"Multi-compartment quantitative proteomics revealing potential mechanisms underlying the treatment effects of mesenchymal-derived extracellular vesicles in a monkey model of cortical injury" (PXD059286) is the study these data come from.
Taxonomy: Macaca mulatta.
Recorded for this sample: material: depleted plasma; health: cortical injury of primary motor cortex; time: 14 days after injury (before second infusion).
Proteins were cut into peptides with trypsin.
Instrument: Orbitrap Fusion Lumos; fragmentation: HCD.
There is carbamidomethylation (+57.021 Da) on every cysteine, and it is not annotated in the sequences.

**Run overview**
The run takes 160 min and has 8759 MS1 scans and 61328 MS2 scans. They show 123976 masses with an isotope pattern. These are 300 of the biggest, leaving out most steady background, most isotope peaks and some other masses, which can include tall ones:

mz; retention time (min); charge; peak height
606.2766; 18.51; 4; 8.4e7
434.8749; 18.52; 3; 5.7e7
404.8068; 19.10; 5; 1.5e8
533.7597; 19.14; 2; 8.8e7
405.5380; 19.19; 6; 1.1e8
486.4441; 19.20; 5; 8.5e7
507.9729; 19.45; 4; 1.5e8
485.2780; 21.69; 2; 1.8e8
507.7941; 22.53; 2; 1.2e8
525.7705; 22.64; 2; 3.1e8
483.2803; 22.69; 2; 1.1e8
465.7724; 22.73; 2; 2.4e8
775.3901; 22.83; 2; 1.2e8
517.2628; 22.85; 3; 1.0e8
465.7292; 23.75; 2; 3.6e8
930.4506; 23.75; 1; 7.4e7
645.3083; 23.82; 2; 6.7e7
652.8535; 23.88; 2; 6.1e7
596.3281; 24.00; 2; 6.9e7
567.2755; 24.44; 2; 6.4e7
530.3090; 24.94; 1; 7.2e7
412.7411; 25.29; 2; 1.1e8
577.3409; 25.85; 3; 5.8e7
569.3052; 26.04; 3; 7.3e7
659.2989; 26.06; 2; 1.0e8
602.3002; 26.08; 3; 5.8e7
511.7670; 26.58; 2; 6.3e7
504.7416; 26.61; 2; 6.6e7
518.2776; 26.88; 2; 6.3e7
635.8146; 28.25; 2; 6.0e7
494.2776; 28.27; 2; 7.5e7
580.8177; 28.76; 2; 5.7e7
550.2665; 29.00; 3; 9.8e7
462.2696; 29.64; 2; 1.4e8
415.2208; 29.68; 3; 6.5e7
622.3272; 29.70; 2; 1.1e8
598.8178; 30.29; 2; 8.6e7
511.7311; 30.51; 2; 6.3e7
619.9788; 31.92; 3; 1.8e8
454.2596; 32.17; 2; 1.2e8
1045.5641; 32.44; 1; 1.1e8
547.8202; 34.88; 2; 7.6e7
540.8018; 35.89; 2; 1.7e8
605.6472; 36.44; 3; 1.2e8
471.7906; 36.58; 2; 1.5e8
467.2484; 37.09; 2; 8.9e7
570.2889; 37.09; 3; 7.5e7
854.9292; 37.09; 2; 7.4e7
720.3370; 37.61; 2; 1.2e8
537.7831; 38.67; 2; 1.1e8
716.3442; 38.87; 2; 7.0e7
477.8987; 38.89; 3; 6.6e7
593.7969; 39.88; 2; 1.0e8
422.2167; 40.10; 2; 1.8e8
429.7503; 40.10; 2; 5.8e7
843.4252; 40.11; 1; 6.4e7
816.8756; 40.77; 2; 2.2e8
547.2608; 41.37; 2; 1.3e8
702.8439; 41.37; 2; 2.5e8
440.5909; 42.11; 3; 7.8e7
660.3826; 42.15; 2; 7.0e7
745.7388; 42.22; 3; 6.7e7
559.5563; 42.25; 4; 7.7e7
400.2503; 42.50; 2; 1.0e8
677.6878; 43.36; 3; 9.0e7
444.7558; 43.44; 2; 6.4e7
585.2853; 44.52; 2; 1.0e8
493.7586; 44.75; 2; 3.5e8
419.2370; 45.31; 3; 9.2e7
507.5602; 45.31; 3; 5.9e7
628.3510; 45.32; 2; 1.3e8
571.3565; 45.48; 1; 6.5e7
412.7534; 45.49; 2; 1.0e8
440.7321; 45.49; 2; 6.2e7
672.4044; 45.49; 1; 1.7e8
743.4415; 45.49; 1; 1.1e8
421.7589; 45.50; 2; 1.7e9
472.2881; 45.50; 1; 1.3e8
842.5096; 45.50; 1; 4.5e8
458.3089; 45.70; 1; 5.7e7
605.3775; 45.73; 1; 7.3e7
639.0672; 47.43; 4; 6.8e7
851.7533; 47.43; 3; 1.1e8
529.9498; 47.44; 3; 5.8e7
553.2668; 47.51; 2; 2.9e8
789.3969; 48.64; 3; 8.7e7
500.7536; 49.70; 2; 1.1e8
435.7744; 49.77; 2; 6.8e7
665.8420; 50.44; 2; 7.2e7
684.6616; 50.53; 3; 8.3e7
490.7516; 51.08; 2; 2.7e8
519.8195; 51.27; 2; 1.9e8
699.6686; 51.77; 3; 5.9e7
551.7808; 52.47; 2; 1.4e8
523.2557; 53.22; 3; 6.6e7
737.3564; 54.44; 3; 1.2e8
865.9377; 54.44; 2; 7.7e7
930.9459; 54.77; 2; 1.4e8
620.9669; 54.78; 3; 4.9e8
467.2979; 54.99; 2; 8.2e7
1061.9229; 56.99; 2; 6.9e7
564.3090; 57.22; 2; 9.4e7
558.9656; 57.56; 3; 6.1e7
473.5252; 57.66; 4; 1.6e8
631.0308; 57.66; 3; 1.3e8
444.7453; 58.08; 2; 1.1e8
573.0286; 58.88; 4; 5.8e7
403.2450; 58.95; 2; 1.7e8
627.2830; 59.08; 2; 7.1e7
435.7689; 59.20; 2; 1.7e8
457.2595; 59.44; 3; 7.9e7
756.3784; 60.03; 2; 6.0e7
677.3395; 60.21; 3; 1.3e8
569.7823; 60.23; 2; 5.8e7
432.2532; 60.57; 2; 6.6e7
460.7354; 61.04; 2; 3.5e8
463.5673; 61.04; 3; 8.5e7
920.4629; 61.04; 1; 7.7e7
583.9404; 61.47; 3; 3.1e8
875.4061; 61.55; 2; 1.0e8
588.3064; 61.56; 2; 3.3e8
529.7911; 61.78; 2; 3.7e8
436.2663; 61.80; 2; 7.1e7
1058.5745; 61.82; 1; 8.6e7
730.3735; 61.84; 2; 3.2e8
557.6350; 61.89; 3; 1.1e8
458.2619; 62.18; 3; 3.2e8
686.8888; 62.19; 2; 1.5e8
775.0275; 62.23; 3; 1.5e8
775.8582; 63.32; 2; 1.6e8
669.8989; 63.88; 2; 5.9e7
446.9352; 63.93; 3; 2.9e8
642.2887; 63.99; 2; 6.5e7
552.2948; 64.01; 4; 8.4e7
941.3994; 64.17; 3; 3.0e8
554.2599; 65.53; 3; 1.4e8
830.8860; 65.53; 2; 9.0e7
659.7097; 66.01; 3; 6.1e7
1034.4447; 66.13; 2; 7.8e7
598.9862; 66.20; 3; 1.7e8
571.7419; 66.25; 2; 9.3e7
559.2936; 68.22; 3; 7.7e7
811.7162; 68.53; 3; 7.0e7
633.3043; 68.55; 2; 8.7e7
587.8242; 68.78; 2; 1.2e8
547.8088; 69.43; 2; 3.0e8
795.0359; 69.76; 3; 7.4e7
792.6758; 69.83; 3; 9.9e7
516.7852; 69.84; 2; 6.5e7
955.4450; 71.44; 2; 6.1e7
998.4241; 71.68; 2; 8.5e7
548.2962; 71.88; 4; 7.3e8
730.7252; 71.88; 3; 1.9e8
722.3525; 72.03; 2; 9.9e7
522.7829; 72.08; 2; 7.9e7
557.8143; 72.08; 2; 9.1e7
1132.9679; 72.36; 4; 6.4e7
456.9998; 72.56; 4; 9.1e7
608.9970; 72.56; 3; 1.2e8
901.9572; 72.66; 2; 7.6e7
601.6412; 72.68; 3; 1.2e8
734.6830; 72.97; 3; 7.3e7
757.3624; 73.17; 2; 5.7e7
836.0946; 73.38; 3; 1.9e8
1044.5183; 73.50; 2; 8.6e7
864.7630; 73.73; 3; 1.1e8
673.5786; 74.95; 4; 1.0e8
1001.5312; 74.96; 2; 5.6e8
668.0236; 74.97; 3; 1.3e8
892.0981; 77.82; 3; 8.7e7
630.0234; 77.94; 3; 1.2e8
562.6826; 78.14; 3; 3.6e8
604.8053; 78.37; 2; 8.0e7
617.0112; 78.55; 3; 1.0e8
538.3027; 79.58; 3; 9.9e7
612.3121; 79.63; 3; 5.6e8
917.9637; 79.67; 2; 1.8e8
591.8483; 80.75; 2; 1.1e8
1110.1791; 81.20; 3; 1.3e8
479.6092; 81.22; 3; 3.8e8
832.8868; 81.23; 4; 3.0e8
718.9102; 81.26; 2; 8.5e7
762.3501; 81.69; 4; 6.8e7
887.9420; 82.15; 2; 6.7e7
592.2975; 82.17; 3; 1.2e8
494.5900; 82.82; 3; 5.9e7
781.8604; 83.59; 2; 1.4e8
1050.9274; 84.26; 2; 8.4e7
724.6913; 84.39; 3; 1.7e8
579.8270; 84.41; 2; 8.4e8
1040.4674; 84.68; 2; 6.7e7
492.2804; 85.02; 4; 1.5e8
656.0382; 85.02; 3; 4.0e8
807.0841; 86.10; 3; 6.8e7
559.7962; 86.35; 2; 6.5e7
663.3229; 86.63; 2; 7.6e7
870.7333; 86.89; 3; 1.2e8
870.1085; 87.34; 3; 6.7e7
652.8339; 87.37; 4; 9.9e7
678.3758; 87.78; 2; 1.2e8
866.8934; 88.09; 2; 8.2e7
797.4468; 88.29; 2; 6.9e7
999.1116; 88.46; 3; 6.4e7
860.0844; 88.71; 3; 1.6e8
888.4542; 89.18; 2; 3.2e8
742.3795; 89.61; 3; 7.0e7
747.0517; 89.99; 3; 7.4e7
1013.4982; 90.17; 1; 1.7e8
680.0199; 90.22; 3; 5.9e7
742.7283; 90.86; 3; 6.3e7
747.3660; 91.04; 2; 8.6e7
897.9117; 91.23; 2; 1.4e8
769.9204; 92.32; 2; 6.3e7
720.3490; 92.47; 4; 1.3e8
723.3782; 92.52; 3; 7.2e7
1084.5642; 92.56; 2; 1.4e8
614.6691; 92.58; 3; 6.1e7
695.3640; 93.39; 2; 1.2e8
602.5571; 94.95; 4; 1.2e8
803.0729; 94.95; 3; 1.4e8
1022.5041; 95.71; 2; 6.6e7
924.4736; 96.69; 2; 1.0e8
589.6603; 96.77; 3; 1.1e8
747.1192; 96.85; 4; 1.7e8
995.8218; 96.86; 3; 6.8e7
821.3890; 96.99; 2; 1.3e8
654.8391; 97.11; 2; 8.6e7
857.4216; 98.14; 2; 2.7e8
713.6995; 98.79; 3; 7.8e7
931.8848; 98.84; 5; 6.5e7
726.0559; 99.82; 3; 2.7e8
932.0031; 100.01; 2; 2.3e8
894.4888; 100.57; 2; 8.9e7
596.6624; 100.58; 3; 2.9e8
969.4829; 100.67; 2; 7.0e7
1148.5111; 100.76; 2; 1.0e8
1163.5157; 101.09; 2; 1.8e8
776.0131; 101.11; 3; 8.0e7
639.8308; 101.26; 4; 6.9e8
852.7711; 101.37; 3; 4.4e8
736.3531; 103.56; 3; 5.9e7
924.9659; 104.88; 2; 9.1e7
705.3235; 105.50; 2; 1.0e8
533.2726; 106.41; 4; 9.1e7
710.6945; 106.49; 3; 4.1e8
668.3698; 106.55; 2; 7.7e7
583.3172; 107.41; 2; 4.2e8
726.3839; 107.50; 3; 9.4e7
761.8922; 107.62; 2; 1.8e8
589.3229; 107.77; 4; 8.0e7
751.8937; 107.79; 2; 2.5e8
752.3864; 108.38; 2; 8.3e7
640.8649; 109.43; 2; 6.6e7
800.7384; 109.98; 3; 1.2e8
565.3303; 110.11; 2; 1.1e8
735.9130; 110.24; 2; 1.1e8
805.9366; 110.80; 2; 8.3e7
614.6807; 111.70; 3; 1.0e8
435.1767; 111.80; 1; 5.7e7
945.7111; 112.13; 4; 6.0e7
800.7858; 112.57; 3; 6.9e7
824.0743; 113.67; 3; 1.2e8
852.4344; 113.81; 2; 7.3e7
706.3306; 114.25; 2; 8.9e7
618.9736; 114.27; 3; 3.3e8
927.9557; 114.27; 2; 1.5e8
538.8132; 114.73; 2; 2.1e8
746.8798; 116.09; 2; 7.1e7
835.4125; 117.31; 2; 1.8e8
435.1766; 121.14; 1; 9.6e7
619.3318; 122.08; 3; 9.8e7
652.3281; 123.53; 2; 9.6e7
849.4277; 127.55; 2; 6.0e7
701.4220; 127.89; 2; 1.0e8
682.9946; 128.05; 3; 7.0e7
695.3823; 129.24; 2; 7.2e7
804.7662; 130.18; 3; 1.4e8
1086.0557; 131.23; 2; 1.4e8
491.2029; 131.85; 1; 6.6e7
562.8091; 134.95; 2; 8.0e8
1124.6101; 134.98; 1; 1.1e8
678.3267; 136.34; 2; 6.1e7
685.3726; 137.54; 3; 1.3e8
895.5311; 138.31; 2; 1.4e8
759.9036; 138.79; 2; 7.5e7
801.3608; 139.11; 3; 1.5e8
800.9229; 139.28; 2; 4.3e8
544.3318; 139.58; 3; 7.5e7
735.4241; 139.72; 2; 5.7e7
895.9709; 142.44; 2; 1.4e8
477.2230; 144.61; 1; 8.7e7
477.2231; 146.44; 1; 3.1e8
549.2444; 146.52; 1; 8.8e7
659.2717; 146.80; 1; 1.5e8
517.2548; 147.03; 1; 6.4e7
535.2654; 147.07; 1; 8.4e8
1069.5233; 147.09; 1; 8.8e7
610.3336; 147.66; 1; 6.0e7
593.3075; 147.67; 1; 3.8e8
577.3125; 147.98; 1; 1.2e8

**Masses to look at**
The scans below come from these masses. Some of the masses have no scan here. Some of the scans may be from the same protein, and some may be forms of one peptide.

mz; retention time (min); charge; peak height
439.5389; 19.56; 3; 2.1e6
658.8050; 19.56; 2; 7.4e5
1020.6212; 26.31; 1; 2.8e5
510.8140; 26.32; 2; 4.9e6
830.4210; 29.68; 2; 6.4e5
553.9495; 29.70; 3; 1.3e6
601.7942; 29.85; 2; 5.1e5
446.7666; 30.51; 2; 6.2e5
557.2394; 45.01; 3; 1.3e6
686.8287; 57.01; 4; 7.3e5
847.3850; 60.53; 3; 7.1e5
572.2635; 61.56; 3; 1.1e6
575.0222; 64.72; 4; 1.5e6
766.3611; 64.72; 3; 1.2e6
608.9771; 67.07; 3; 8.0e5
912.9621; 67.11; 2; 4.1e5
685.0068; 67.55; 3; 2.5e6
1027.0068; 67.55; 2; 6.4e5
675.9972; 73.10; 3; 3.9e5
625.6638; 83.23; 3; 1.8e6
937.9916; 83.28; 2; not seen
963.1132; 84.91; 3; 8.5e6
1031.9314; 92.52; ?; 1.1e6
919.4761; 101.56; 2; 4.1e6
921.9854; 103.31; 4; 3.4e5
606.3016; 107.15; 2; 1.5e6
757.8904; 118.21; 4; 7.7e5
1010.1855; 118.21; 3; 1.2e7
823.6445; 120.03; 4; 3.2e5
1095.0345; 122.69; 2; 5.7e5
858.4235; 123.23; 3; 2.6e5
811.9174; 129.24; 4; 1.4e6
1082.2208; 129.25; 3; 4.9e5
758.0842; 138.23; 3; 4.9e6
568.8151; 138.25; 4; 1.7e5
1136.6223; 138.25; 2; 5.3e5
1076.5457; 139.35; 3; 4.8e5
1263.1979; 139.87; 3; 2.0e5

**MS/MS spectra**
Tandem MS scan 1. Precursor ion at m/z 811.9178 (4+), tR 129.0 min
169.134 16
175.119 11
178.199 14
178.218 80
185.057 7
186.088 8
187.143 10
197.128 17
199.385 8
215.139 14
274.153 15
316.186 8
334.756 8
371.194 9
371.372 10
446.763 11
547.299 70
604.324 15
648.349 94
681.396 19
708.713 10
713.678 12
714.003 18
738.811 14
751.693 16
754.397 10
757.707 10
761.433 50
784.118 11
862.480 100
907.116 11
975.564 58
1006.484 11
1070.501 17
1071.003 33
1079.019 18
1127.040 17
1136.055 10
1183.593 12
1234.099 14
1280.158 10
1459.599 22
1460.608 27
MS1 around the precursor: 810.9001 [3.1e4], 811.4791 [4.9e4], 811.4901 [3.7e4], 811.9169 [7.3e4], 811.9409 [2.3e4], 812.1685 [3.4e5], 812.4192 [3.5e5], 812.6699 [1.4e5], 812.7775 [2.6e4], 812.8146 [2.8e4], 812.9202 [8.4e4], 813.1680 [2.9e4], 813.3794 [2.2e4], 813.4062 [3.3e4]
Rank 1: QGDVECQRTECIKPVVQEILTITPFQR - 0.90
Annotation:
int PV-CO	169.134
y1	175.119
b2	186.088
int LT-CO	187.143
int PV	197.128
int LT	215.139
y4++	274.153
int TIT	316.186
int QEI	371.194
y4	547.299
y5	648.349
b12++	738.811
y6	761.433
y7	862.480
y8	975.564
b18-NH3++	1070.501
b18-NH3++ isotope	1071.003
b19-NH3++	1127.040
b21-NH3++	1234.099
b12-NH3	1459.599
b12-NH3 isotope	1460.608

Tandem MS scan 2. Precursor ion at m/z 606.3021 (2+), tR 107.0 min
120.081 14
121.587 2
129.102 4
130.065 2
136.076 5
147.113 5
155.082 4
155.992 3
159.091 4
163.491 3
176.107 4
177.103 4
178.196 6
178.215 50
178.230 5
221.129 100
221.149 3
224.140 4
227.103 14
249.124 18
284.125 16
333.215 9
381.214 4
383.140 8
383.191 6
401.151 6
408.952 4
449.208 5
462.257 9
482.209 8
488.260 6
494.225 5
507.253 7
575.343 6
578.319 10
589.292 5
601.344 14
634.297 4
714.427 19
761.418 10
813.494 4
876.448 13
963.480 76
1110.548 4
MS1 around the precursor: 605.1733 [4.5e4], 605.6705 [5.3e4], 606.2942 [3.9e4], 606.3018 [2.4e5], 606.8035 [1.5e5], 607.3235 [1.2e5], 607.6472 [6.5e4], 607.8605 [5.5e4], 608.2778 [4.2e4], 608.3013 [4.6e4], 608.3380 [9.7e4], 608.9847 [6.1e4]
Rank 1: TFSDWLESVK - 0.99
Annotation:
imm F	120.081
y1-H2O	129.102
y1	147.113
imm W	159.091
a2	221.129
b2	249.124
y3	333.215
y6++	381.214
y4	462.257
y5	575.343
y6	761.418
y7	876.448
y8	963.480
y9	1110.548

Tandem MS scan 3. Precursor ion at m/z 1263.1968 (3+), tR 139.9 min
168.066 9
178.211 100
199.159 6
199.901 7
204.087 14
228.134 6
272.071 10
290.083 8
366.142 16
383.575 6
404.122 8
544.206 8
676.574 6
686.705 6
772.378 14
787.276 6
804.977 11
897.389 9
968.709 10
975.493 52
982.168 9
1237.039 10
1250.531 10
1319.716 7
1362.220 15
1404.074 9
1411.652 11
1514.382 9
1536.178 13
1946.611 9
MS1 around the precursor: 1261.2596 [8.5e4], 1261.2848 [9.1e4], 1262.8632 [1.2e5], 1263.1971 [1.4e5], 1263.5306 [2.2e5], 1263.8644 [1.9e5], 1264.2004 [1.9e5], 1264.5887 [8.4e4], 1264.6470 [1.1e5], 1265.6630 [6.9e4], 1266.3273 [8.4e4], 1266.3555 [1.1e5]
Rank 1: ECNWQSCPINCLLGDFGPWSDCDPCVEKQSK isolated at M+1 - 0.60; or something unlisted - 0.40
Annotation:
b2-H2O	272.071
b2	290.083
b3	404.122
b6-H2O	787.276
y8	975.493
y10	1250.531
y24++	1411.652

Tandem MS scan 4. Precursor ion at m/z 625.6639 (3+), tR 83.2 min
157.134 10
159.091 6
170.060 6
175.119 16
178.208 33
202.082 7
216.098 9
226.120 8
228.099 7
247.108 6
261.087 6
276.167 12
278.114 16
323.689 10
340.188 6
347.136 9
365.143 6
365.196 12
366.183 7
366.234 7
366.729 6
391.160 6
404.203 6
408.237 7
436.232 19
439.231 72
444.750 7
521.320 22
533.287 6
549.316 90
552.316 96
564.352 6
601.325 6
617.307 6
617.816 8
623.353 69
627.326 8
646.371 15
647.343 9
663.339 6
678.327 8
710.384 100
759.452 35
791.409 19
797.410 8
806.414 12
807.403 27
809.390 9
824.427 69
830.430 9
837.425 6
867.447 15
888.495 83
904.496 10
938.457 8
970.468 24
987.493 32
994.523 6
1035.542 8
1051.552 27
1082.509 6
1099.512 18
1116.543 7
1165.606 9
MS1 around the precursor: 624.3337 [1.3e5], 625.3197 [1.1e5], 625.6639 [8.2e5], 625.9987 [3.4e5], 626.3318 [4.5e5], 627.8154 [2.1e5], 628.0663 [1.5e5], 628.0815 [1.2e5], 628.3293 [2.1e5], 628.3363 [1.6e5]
Rank 1: ALNHLPLEYNSALYTR - 0.99
Annotation:
a2	157.134
y1	175.119
int NS	202.082
y2	276.167
int YN	278.114
b6++	323.689
int PLE	340.188
int LNH	365.196
y7-NH3++	404.203
a4	408.237
b4	436.232
y3	439.231
b8++	444.750
a5	521.320
b5	549.316
y4	552.316
b11-H2O++	617.816
y5	623.353
b6	646.371
y6	710.384
b7	759.452
b14-H2O++	791.409
y7-H2O	806.414
y7-NH3	807.403
y7	824.427
y14-NH3++	837.425
b8	888.495
y8-NH3	970.468
y8	987.493
b9	1051.552
y9-NH3	1099.512
y9	1116.543
b10	1165.606

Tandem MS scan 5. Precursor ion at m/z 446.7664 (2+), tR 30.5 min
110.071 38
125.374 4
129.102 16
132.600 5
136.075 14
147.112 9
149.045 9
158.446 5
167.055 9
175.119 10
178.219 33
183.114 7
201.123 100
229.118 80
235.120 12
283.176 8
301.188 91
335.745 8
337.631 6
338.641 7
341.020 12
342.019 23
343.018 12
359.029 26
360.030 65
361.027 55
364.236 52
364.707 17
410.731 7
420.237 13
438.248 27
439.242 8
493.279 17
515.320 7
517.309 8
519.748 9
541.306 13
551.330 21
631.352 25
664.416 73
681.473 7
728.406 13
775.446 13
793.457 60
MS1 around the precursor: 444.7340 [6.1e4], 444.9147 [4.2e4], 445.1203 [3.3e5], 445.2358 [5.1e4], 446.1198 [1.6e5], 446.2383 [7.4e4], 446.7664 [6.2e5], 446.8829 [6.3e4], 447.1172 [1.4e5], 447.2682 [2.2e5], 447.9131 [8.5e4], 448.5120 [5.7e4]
Rank 1: VEILHPGK - 0.99
Annotation:
imm H	110.071
y1-H2O	129.102
y1	147.112
a2	201.123
b2	229.118
int HP	235.120
y3-H2O	283.176
y3	301.188
int ILH	364.236
b7-H2O++	364.707
y4-H2O	420.237
y4	438.248
int EILH	493.279
y5	551.330
y6	664.416
b7-H2O	728.406
y7-H2O	775.446
y7	793.457

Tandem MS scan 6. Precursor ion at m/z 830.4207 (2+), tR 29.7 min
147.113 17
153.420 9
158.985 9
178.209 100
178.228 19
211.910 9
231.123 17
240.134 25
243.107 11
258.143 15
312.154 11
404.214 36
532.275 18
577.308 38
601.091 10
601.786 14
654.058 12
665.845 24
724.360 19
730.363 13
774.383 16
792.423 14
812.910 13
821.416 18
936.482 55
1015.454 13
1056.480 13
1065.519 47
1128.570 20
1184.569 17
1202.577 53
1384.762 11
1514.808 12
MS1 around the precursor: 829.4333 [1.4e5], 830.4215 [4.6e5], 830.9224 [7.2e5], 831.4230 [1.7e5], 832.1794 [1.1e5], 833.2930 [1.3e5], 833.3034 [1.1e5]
Rank 1: LSEKHEGSFLQGAEK - 0.99
Annotation:
y1	147.113
y2-H2O	258.143
b3-H2O	312.154
y4	404.214
y5	532.275
b5-H2O	577.308
y11++	601.786
y12++	665.845
b6	724.360
y13++	730.363
y7	792.423
parent-H2O++	821.416
y9	936.482
y10	1065.519
b10	1128.570
y11-H2O	1184.569
y11	1202.577

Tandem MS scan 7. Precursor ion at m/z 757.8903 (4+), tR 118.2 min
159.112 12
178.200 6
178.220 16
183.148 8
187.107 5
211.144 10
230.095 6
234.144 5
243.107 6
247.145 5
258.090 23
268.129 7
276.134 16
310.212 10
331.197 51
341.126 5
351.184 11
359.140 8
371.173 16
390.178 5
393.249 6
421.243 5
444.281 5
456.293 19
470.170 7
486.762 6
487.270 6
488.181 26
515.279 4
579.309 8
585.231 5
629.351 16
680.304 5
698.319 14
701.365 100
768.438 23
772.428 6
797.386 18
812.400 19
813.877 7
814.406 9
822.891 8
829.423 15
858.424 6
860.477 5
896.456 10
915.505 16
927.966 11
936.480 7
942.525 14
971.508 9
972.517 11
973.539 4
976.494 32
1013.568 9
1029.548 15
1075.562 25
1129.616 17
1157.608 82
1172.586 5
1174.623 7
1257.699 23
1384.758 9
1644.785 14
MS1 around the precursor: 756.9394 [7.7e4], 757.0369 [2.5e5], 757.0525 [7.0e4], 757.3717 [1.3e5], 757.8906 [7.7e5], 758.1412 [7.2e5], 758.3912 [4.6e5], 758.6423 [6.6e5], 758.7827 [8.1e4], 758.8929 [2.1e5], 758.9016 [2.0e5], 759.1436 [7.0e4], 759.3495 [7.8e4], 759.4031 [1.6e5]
Rank 1: SVLRPSQFGGQPCTEPLVVFQPCIPSK - 0.99
Annotation:
a2	159.112
int PL-CO	183.148
b2	187.107
int PL	211.144
int PC-CO	230.095
y2	234.144
int GGQ	243.107
int VF	247.145
int PC	258.090
int QF	276.134
int PLV	310.212
y3	331.197
int PCT-H2O	341.126
y6++	351.184
int PCT	359.140
int PCI	371.173
int QFGG	390.178
y4	444.281
b4	456.293
b9++	486.762
int PCTE	488.181
b10++	515.279
b11++	579.309
int PCTEP	585.231
int PCTEPL	698.319
y6	701.365
b7	768.438
y7-NH3	812.400
b15-H2O++	813.877
b15++	822.891
y7	829.423
b8	915.505
b17++	927.966
y16++	936.480
b9	972.517
y8	976.494
b10	1029.548
y9	1075.562
a11	1129.616
b11	1157.608
y10	1174.623
y12	1384.758
b15	1644.785

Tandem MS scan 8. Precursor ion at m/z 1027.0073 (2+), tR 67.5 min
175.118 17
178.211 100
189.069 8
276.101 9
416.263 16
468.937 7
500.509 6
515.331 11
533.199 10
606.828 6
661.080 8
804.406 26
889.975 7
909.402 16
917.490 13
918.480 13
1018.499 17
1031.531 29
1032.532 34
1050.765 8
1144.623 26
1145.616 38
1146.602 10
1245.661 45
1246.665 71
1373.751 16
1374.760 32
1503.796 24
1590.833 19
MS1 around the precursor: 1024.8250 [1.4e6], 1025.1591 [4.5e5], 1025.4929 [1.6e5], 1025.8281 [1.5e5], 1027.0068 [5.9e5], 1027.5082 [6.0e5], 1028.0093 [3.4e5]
Rank 1: MGSSTSEKTLNICEVGAIR - 0.99
Annotation:
y1	175.118
b2	189.069
b3	276.101
y4	416.263
y5	515.331
b6-H2O	533.199
y7	804.406
b9	909.402
y8	917.490
parent-NH3++	1018.499
y9	1031.531
y9 isotope	1032.532
y10	1144.623
y11	1245.661
y12	1373.751

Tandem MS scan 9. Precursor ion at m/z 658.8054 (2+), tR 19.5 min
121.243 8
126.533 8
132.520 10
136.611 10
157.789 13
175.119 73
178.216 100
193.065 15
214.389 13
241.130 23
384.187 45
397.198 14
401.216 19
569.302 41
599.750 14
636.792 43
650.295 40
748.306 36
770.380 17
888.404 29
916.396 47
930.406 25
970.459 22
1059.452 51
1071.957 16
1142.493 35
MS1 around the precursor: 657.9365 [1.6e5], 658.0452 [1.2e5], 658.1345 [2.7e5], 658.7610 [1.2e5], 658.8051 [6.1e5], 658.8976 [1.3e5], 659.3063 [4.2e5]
Rank 1: TRECSNPAPER - 0.99
Annotation:
y1	175.119
b2-NH3	241.130
y3-NH3	384.187
y3	401.216
y5	569.302
parent-NH3++	650.295
b6	748.306
y7	770.380
a8	888.404
b8	916.396
y8	930.406
y9	1059.452
b10	1142.493

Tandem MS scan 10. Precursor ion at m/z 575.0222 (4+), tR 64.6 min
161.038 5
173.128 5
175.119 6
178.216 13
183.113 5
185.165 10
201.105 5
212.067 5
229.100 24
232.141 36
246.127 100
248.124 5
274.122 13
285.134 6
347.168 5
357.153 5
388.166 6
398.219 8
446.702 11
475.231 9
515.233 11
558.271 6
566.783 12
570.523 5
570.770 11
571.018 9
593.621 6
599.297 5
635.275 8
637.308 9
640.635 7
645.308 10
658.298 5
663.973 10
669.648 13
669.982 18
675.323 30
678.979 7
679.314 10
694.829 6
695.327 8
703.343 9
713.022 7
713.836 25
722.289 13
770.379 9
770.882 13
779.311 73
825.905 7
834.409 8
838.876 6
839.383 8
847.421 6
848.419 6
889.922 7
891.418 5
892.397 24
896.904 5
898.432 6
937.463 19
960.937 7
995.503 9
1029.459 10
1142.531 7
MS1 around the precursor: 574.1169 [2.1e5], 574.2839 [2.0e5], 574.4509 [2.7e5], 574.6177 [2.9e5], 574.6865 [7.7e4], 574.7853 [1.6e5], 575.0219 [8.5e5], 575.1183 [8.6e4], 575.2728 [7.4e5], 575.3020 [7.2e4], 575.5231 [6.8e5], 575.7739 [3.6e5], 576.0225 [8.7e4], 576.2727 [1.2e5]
Rank 1: CLNNQQLHFLHIGSCQDGR - 0.99
Annotation:
y1	175.119
y2	232.141
a2	246.127
b2	274.122
int HF	285.134
y3	347.168
int NNQ	357.153
b3	388.166
int LHF	398.219
y8++	446.702
y4	475.231
y9++	515.233
parent-H2O++++	570.523
parent-NH3++++	570.770
parent-NH3++++ isotope	571.018
y15+++	599.297
y16+++	637.308
y11++	645.308
y17+++	675.323
b11-NH3++	694.829
b11-NH3++ isotope	695.327
b11++	703.343
y18+++	713.022
y12++	713.836
y6	722.289
y13++	770.379
y13++ isotope	770.882
y7	779.311
y14++	834.409
y15-NH3++	889.922
y8	892.397
y15++	898.432
y9	1029.459
y10	1142.531

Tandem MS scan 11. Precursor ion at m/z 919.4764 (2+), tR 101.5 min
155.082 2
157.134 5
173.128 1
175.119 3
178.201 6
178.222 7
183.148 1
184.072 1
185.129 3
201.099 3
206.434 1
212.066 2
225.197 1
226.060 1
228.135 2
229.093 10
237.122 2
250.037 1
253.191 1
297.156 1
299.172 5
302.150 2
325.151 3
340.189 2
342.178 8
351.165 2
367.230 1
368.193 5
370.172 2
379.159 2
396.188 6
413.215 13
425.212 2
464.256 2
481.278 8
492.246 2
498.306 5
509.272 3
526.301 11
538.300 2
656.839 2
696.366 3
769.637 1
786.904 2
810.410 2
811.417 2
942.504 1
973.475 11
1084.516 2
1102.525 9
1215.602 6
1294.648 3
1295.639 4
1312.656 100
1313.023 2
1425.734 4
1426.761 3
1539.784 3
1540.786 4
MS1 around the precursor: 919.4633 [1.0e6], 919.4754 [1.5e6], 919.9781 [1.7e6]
Rank 1: ALNNLPLEYNSALYSR - 0.99
Annotation:
a2	157.134
y1	175.119
b2	185.129
int NN-CO	201.099
int LN	228.135
int NN	229.093
b3	299.172
int PLE	340.189
int LNN	342.178
b4-NH3	396.188
b4	413.215
y3	425.212
a5	498.306
b5-NH3	509.272
b5	526.301
y4	538.300
y11++	656.839
y6	696.366
y7	810.410
y8	973.475
y9-H2O	1084.516
y9	1102.525
y10	1215.602
y11-H2O	1294.648
y11-NH3	1295.639
y11	1312.656
y12	1425.734
y13	1539.784
y13 isotope	1540.786

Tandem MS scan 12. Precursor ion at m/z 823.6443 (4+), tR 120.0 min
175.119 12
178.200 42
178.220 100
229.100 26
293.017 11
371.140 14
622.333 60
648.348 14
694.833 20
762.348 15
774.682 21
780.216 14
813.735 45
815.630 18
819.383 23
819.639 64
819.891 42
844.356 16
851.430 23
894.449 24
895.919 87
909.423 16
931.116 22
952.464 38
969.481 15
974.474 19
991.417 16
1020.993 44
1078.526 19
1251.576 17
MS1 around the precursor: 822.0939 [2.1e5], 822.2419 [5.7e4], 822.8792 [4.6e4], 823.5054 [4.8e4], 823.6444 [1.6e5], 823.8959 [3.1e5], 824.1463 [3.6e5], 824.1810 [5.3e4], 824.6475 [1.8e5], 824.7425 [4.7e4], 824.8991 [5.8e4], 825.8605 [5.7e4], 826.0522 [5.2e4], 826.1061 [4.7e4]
Rank 1: CLN[-17.0265]NQQLHFLHIGSCQDGRQLEWGLER - 0.20; or CLNN[-17.0265]QQLHFLHIGSCQDGRQLEWGLER - 0.05; or CLNNQ[-17.0265]QLHFLHIGSCQDGRQLEWGLER - 0.05; or CLNNQQ[-17.0265]LHFLHIGSCQDGRQLEWGLER - 0.05; or something unlisted - 0.65
These differ only in where the modification sits.
Annotation, taking the likeliest candidate:
y1	175.119
b3	371.140
y10++	622.333
b11++	694.833
parent-NH3++++	819.383
parent-NH3++++ isotope	819.639
parent-NH3++++ 2nd isotope	819.891
y15++	895.919
y16++	952.464
y24+++	974.474
y17++	1020.993

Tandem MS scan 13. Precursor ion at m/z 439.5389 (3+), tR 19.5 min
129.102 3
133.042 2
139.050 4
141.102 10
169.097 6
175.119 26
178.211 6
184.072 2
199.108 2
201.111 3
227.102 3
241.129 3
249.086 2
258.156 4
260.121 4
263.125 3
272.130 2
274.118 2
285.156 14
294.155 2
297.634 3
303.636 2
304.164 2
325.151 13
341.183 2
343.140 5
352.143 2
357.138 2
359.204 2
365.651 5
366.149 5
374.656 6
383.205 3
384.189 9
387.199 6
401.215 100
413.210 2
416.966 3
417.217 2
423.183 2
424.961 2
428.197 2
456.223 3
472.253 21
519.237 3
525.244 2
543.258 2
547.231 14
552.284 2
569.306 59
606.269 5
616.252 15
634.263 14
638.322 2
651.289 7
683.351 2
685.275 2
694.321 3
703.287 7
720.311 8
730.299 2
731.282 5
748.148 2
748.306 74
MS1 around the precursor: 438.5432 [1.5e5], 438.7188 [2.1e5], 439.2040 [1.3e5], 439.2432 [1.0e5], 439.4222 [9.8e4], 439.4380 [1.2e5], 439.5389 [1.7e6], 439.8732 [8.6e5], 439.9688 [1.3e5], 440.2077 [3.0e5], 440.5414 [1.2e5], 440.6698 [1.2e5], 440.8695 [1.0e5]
The same neutral mass as scan 9, at another charge and at about the same time. Recurring here: scan 9's b6, y1, y3 and y5.
Rank 1: TRECSNPAPER - 0.99
Annotation:
imm C(cam)	133.042
int PA-CO	141.102
int PA	169.097
y1	175.119
int PE-CO	199.108
y3++	201.111
int PE	227.102
b2-NH3	241.129
b2	258.156
b4++	274.118
y5++	285.156
y2	304.164
a3	359.204
b6-H2O++	365.651
b6++	374.656
y3-H2O	383.205
y3-NH3	384.189
b3	387.199
y3	401.215
b7++	423.183
y4	472.253
a4	519.237
b4	547.231
y5-NH3	552.284
y5	569.306
a5	606.269
b5-H2O	616.252
b5	634.263
y6	683.351
a6	720.311
b6-H2O	730.299
b6-NH3	731.282
b6	748.306

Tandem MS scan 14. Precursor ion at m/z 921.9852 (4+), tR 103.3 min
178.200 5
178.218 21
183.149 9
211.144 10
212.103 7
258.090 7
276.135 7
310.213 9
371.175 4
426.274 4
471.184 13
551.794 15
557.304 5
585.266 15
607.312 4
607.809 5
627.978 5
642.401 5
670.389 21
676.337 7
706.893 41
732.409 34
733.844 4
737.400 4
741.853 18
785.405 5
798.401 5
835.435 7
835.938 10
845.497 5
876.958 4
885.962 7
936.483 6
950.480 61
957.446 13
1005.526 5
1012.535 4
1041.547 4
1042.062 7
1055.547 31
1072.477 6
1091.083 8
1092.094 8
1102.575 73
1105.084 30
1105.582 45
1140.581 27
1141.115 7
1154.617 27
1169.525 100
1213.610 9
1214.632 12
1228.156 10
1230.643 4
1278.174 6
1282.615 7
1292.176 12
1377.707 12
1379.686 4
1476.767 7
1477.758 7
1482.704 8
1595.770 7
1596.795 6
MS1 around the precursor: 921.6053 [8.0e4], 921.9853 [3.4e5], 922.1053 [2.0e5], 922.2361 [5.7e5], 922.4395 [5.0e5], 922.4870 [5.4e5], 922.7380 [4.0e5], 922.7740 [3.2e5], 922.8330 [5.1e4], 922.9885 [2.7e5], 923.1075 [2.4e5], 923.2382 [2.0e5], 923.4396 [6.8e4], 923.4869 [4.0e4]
Rank 1: VRSVLRPSQFGGQPCTEPLVVFQPCIPSKLCK - 0.90
Annotation:
int PL-CO	183.149
int PL	211.144
int PC	258.090
int QF	276.135
int PLV	310.213
int PCI	371.175
int IPSK	426.274
y9++	551.794
y10-NH3++	607.312
y10-NH3++ isotope	607.809
b13++	706.893
y6	732.409
b15++	835.435
b15++ isotope	835.938
y7	845.497
b16-H2O++	876.958
b16++	885.962
b17++	950.480
y8	1005.526
b19++	1055.547
y9	1102.575
b20++	1105.084
b20++ isotope	1105.582
b21++	1154.617
y10-NH3	1213.610
b22++	1228.156
y10	1230.643
b23++	1292.176
y11	1377.707
y12	1476.767
y12 isotope	1477.758
Probable co-eluting peptide: GRTLEIPGNSDPNMIPDGDFNSYVR, 3+, precursor 922.10. Ions: b5 557.304, b6 670.389, y8 957.446, y9 1072.477, y10 1169.525, y11 1282.615, b14 1482.704

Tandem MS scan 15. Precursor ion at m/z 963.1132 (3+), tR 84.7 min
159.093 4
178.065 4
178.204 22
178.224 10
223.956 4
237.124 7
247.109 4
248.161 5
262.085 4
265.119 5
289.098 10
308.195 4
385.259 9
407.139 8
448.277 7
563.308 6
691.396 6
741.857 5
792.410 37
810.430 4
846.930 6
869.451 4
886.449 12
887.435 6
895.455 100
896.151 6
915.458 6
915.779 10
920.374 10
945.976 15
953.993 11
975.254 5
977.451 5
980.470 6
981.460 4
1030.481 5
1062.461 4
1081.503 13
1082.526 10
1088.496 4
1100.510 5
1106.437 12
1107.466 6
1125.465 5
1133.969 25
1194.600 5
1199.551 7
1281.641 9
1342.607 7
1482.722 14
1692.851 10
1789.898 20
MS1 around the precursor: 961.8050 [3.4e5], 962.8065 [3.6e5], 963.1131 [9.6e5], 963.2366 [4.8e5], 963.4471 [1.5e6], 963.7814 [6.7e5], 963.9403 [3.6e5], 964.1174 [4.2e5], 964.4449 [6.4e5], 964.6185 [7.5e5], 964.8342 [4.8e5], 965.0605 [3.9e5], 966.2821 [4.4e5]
Rank 1: YTCQGNSWTPPISNSLTCEKDSLTK - 0.99
Annotation:
imm W	159.093
a2	237.124
b2-H2O	247.109
y2	248.161
int TC	262.085
b2	265.119
int CQ	289.098
int PPI	308.195
b3-H2O	407.139
y4	448.277
y5	563.308
y6	691.396
y13++	741.857
y15++	846.930
y16-H2O++	886.449
y16++	895.455
y17++	945.976
y8	980.470
y9	1081.503
y19++	1082.526
y10	1194.600
y11	1281.641
y13	1482.722
y15	1692.851
y16	1789.898

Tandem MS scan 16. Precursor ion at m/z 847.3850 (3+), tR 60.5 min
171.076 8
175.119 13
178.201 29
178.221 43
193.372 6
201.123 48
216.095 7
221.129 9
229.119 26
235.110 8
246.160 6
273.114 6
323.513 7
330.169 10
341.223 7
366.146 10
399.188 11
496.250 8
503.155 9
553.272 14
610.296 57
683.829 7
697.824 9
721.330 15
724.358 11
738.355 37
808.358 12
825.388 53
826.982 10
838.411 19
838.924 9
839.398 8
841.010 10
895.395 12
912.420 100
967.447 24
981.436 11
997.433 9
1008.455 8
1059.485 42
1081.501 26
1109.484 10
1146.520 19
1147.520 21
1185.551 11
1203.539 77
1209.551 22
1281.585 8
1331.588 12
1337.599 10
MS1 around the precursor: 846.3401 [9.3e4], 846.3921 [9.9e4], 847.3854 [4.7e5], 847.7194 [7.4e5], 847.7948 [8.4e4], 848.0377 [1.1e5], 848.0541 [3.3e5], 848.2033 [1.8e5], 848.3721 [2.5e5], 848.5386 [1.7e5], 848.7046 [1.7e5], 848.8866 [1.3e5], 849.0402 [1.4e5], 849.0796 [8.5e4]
Rank 1: DLTSLGHNENQQGSFSSQGGSSFR - 0.99
Annotation:
y1	175.119
a2	201.123
b2	229.119
int SF	235.110
b3	330.169
b4-H2O	399.188
y4	496.250
y5	553.272
y6	610.296
b13++	697.824
y7-NH3	721.330
b7	724.358
y7	738.355
y8-NH3	808.358
y8	825.388
b8	838.411
y9-NH3	895.395
y9	912.420
b9	967.447
y19-NH3++	997.433
y10	1059.485
b10	1081.501
y11	1146.520
y22-H2O++	1147.520
y12-H2O	1185.551
y12	1203.539
b11	1209.551
y13	1331.588
b12	1337.599

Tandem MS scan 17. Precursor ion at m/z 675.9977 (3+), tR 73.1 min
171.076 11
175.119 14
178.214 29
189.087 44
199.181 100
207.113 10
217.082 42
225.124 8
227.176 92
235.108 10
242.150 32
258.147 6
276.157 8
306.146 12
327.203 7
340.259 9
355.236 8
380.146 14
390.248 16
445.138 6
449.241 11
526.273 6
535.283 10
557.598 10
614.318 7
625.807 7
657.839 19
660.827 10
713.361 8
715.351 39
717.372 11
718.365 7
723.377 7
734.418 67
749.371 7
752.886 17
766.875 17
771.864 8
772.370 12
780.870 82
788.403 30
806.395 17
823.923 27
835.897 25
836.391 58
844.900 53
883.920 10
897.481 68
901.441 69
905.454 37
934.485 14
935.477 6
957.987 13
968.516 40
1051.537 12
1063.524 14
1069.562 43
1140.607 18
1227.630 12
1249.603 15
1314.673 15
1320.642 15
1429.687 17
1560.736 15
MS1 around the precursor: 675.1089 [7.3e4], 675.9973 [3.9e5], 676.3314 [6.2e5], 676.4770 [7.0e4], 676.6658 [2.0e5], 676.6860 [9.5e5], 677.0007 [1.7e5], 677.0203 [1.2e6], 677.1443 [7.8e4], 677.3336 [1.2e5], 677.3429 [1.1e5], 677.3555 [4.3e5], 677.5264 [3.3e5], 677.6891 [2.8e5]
Rank 1: SEYAAALAWEKGSSGLEEK - 0.99
Annotation:
a2	189.087
b2	217.082
y2-H2O	258.147
y2	276.157
int YAA	306.146
int AAAL	327.203
b3	380.146
y12++	660.827
y13++	717.372
y7	749.371
y14++	752.886
y15++	788.403
y8	806.395
y16++	823.923
y17++	905.454
y9	934.485
y10	1063.524
y11	1249.603
y12	1320.642
Probable co-eluting peptide: LLLQMDSSATAYGSTVSKR, 3+, precursor 676.69. Ions: y1 175.119, b2 227.176, b3 340.259, y3 390.248, y7 734.418, y8 897.481, y9 968.516, y10 1069.562, y11 1140.607, y12 1227.630, y13 1314.673, y14 1429.687, y15 1560.736

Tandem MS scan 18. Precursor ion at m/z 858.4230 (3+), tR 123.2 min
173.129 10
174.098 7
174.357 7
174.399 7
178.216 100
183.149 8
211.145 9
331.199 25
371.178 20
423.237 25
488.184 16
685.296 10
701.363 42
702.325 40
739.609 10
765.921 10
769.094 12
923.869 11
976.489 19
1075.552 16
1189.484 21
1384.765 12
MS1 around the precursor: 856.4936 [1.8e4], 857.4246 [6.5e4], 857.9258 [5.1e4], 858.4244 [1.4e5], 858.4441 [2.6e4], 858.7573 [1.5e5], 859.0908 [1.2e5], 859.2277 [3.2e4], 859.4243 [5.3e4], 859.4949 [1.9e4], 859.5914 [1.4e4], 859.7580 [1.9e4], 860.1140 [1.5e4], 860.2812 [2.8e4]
Relative to scan 7, the neutral mass is about 455.28 Da lighter. Recurring here: that scan's y3, y6, y8, y9 and y12. Moved by the same mass: that scan's b11 to 702.325 (b7 here), b15 to 1189.484 (b11 here).
Rank 1: PSQFGGQPCTEPLVVFQPCIPSK - 0.90
Annotation:
int PL-CO	183.149
int PL	211.145
y3	331.199
b7-NH3	685.296
y6	701.363
b7	702.325
y8	976.489
y9	1075.552
b11	1189.484
y12	1384.765

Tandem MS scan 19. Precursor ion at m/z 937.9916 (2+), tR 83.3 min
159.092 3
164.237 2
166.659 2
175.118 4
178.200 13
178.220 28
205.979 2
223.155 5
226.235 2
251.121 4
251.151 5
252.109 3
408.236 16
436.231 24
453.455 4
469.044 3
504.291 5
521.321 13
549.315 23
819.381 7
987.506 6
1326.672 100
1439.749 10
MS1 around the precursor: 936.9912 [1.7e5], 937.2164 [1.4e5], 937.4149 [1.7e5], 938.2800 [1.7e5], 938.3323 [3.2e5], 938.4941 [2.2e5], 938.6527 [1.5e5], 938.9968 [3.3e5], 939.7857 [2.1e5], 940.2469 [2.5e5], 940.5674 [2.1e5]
Same neutral mass as scan 4, in a different charge state and at about the same time. Recurring here: that scan's b4, b5 and y1.
Rank 1: ALNHLPLEYNSALYTR - 0.90
Annotation:
y1	175.118
int HL-CO	223.155
int HL	251.151
int NH	252.109
a4	408.236
b4	436.231
a5	521.321
b5	549.315
y11	1326.672
y12	1439.749

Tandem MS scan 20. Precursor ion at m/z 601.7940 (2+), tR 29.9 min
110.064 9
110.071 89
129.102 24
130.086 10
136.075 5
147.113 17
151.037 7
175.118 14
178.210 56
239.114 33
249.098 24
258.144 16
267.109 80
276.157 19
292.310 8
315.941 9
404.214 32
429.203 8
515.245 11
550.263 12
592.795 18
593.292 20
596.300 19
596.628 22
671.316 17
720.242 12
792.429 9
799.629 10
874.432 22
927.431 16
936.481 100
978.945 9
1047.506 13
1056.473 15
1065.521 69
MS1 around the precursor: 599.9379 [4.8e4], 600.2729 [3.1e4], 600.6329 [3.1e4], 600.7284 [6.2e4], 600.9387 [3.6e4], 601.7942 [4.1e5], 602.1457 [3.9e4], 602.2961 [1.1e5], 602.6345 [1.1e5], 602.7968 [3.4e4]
Compared with scan 6, this peptide measures about 457.25 Da lighter. Shared peaks include scan 6's y1, y4, y7, y9 and y10. Moved by the same mass: that scan's b6 to 267.109 (b2 here), b10 to 671.316 (b6 here).
Rank 1: HEGSFLQGAEK - 0.99
Annotation:
imm H	110.071
y1-H2O	129.102
y1-NH3	130.086
y1	147.113
a2	239.114
b2-H2O	249.098
y2-H2O	258.144
b2	267.109
y2	276.157
y4	404.214
y5-NH3	515.245
parent-H2O++	592.795
parent-H2O++ isotope	593.292
b6	671.316
y7	792.429
b9	927.431
y9	936.481
y10-H2O	1047.506
b10	1056.473
y10	1065.521

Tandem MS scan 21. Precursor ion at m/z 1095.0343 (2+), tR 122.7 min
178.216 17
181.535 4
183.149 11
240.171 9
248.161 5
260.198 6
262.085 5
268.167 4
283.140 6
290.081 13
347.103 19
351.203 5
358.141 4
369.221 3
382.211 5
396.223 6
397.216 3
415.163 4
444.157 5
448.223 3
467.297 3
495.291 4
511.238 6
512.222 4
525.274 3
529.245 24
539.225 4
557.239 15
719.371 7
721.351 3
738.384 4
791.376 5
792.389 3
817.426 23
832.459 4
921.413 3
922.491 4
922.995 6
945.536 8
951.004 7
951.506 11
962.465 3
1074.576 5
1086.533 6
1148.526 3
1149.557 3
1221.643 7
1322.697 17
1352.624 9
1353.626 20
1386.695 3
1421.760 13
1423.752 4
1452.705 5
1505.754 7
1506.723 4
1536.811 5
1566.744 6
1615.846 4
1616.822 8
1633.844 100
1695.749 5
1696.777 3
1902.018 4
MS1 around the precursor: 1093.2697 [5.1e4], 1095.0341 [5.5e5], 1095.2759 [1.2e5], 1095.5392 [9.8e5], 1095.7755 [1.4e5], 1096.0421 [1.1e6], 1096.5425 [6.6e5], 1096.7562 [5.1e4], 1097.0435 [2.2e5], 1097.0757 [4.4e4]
Rank 1: VPANLENVGFEVETAEDDLK - 0.90
Annotation:
a3	240.171
y2	260.198
b3	268.167
b4	382.211
a5	467.297
b5	495.291
b7-NH3	721.351
b7	738.384
y7	791.376
parent-NH3++	1086.533
y10	1148.526
y12	1352.624
Probable co-eluting peptide: CEGPIPDVTFELLREGETK, 2+, precursor 1095.54. Ions: y2 248.161, b2 290.081, b3 347.103, b4 444.157, b5 557.239, y6 719.371, y7 832.459, y8 945.536, y9 1074.576, y10 1221.643, y11 1322.697, y12 1421.760, y14 1633.844

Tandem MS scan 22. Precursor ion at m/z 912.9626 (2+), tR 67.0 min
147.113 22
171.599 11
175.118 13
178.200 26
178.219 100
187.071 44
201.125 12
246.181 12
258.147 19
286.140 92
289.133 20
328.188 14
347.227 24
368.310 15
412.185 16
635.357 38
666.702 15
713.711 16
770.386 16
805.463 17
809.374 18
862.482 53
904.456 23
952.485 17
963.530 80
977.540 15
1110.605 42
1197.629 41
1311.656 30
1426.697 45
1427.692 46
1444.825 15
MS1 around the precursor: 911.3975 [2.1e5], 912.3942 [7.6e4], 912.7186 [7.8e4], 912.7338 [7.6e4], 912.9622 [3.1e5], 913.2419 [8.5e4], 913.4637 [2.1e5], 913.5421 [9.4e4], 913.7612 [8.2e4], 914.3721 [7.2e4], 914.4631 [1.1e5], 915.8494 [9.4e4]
Rank 1: GEVLDNSFTGGICKTVK - 0.99
Annotation:
y1	147.113
b2	187.071
int TV	201.125
y2	246.181
a3	258.147
b3	286.140
int CK	289.133
int VLD	328.188
y3	347.227
y5	635.357
y7	805.463
y8	862.482
parent-NH3++	904.456
y9	963.530
y10	1110.605
y11	1197.629
y13	1426.697
y13 isotope	1427.692

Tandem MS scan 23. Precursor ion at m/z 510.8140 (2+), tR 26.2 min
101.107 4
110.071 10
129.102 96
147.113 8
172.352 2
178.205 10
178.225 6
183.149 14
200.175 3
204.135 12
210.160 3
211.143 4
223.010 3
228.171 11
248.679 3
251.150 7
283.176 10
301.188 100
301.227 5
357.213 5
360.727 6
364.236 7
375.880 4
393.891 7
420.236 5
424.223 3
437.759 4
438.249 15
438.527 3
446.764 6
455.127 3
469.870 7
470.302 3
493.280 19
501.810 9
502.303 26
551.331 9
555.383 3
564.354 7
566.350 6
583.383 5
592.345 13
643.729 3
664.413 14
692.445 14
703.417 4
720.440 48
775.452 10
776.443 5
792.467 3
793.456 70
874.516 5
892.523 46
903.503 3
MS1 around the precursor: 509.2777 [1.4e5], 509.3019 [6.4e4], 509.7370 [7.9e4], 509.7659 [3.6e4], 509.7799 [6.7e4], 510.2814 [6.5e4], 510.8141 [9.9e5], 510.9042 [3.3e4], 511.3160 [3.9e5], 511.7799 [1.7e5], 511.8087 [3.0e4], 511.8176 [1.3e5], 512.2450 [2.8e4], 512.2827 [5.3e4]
Against scan 5, this peptide measures about 128.10 Da heavier. The peaks in common include scan 5's y1, y3, y4, y5, y6 and y7. Shifted by that mass: scan 5's b2 to 357.213 (b3 here).
Rank 1: KVEILHPGK - 0.99
Annotation:
a1	101.107
imm H	110.071
y1-H2O	129.102
y1	147.113
a2	200.175
y2	204.135
b2-H2O	210.160
b2-NH3	211.143
b2	228.171
int LH	251.150
y3-H2O	283.176
y3	301.188
b3	357.213
b6++	360.727
int ILH	364.236
y4-H2O	420.236
b8++	437.759
y4	438.249
y8++	446.764
b4	470.302
int EILH	493.280
parent-H2O++	501.810
parent-NH3++	502.303
y5	551.331
a5	555.383
b5-NH3	566.350
b5	583.383
y6	664.413
a6	692.445
b6-NH3	703.417
b6	720.440
y7-H2O	775.452
y7	793.456
b8	874.516
y8	892.523

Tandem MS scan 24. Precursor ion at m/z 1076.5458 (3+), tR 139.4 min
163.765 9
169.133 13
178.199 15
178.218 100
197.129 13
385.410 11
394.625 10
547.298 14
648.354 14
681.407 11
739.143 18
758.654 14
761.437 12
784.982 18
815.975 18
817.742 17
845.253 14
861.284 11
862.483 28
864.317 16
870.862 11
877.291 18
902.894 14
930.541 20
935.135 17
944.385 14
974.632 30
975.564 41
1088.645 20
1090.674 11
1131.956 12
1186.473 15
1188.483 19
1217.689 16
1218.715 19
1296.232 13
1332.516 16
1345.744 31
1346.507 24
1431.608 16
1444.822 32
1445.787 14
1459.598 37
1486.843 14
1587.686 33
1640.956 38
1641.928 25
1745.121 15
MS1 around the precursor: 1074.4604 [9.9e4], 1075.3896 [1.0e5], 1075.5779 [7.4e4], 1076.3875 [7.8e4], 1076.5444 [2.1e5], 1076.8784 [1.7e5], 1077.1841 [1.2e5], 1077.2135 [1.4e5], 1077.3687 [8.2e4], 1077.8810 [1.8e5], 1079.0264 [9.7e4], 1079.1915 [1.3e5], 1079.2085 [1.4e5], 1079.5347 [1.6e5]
Compared with scan 1, the neutral mass is about 17.03 Da lighter. Shared peaks include scan 1's y4, y5, y6, y7 and y8.
Rank 1: [-17.0265]-QGDVECQRTECIKPVVQEILTITPFQR - 0.99
Annotation:
y4	547.298
y5	648.354
y6	761.437
y7	862.483
y8	975.564
y9	1088.645
b10	1186.473
y10	1217.689
y11	1345.744
b11	1346.507
a12	1431.608
y12	1444.822
b12	1459.598
b13	1587.686
y14	1640.956

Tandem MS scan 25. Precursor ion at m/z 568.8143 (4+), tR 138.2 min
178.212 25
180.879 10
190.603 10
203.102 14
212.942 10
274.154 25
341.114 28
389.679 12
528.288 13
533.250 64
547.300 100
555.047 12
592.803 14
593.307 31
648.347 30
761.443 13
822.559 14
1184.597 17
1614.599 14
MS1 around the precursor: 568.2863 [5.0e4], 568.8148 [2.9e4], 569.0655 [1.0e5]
Relative to scan 1, the neutral mass is about 972.41 Da lighter. The peaks in common include that scan's y4, y4++, y5 and y6.
Rank 1: TECIKPVVQEILTITPFQR - 0.90
Annotation:
a2	203.102
y4++	274.154
b9++	528.288
y4	547.300
b10++	592.803
y5	648.347
y6	761.443
b10	1184.597

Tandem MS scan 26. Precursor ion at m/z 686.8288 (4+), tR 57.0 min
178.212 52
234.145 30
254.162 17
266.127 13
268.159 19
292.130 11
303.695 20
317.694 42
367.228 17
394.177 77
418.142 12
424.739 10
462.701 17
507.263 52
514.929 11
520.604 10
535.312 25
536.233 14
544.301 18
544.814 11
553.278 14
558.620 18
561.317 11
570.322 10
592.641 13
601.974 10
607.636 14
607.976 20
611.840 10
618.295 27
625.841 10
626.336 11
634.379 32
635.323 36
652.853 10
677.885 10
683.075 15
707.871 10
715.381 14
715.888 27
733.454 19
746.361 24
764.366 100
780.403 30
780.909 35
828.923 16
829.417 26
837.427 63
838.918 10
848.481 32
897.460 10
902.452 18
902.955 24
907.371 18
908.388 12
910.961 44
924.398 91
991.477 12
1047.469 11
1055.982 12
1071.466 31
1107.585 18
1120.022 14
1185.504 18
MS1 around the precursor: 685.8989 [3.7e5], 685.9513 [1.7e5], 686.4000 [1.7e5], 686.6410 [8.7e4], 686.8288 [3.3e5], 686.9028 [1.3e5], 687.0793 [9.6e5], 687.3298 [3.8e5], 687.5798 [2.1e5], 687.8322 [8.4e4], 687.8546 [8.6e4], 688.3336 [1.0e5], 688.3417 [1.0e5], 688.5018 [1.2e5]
Rank 1: HRQIVVDKYYQENFCEQICSK - 0.99
Annotation:
y2	234.145
b4++	268.159
int YQ	292.130
b5++	317.694
b6++	367.228
y3	394.177
int CEQ	418.142
b7++	424.739
y7++	462.701
y4	507.263
b12+++	520.604
b4	535.312
y8++	536.233
b13+++	558.620
b9-H2O++	561.317
b9++	570.322
b14+++	607.636
y5-NH3	618.295
b5	634.379
y5	635.323
b11++	715.888
b6	733.454
y6-H2O	746.361
y6	764.366
b12++	780.403
b12++ isotope	780.909
b13-NH3++	828.923
b13-NH3++ isotope	829.417
b13++	837.427
b7	848.481
b14-NH3++	902.452
b14-NH3++ isotope	902.955
y7-NH3	907.371
b14++	910.961
y7	924.398
y16-NH3++	1047.469
y16++	1055.982
y8	1071.466
y9	1185.504

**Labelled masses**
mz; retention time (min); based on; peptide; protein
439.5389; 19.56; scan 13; TRECSNPAPER; Complement component C6 (F7HG52)
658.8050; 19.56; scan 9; TRECSNPAPER; Complement component C6 (F7HG52)
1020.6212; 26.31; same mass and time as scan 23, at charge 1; KVEILHPGK; Complement component C6 (F7HG52)
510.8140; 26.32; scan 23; KVEILHPGK; Complement component C6 (F7HG52)
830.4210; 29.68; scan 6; LSEKHEGSFLQGAEK; Complement component C6 (F7HG52)
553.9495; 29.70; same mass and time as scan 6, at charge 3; LSEKHEGSFLQGAEK; Complement component C6 (F7HG52)
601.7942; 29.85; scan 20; HEGSFLQGAEK; Complement component C6 (F7HG52)
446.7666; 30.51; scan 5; VEILHPGK; Complement component C6 (F7HG52)
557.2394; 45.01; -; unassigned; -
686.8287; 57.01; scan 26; HRQIVVDKYYQENFCEQICSK; Complement component C6 (F7HG52)
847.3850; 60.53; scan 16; DLTSLGHNENQQGSFSSQGGSSFR; Complement component C6 (F7HG52)
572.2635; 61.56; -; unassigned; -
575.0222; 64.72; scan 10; CLNNQQLHFLHIGSCQDGR; Complement component C6 (F7HG52)
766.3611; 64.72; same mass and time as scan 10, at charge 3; CLNNQQLHFLHIGSCQDGR; Complement component C6 (F7HG52)
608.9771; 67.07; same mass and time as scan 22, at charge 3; GEVLDNSFTGGICKTVK; Complement component C6 (F7HG52)
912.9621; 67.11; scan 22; GEVLDNSFTGGICKTVK; Complement component C6 (F7HG52)
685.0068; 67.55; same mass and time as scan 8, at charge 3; MGSSTSEKTLNICEVGAIR; Complement component C6 (F7HG52)
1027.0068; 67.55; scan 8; MGSSTSEKTLNICEVGAIR; Complement component C6 (F7HG52)
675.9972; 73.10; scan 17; SEYAAALAWEKGSSGLEEK; Complement component C6 (F7HG52)
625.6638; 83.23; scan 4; ALNHLPLEYNSALYTR; a variant or close relative of Complement component C6 (F7HG52)
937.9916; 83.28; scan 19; ALNHLPLEYNSALYTR; a variant or close relative of Complement component C6 (F7HG52)
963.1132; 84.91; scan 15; YTCQGNSWTPPISNSLTCEKDSLTK; Complement component C6 (F7HG52)
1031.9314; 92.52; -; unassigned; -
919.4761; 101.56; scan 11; ALNNLPLEYNSALYSR; Complement component C6 (F7HG52)
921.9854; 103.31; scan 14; VRSVLRPSQFGGQPCTEPLVVFQPCIPSKLCK; Complement component C6 (F7HG52)
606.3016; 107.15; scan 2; TFSDWLESVK; Complement component C6 (F7HG52)
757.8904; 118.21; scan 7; SVLRPSQFGGQPCTEPLVVFQPCIPSK; Complement component C6 (F7HG52)
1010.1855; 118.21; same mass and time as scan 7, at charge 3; SVLRPSQFGGQPCTEPLVVFQPCIPSK; Complement component C6 (F7HG52)
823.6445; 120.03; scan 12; CLN[-17.0265]NQQLHFLHIGSCQDGRQLEWGLER (only a guess); Complement component C6 (F7HG52), if the peptide is right
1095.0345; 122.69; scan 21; VPANLENVGFEVETAEDDLK; Complement component C6 (F7HG52)
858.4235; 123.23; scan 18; PSQFGGQPCTEPLVVFQPCIPSK; Complement component C6 (F7HG52)
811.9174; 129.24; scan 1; QGDVECQRTECIKPVVQEILTITPFQR; Complement component C6 (F7HG52)
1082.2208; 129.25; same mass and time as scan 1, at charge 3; QGDVECQRTECIKPVVQEILTITPFQR; Complement component C6 (F7HG52)
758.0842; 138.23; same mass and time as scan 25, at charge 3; TECIKPVVQEILTITPFQR; Complement component C6 (F7HG52)
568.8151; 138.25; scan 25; TECIKPVVQEILTITPFQR; Complement component C6 (F7HG52)
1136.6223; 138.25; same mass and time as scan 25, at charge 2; TECIKPVVQEILTITPFQR; Complement component C6 (F7HG52)
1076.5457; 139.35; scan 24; [-17.0265]-QGDVECQRTECIKPVVQEILTITPFQR; Complement component C6 (F7HG52)
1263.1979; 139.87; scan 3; ECNWQSCPINCLLGDFGPWSDCDPCVEKQSK isolated at M+1 (uncertain); Complement component C6 (F7HG52), if the peptide is right

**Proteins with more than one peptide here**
- Scans 1, 2, 4, 5, 6, 7, 8, 9, 10, 11, 13, 14, 15, 16, 17, 18, 19, 20, 21, 22, 23, 24, 25 and 26: 21 peptides of Complement component C6 (C6, F7HG52) or of its close relatives. Scans 3 and 12 may belong here too.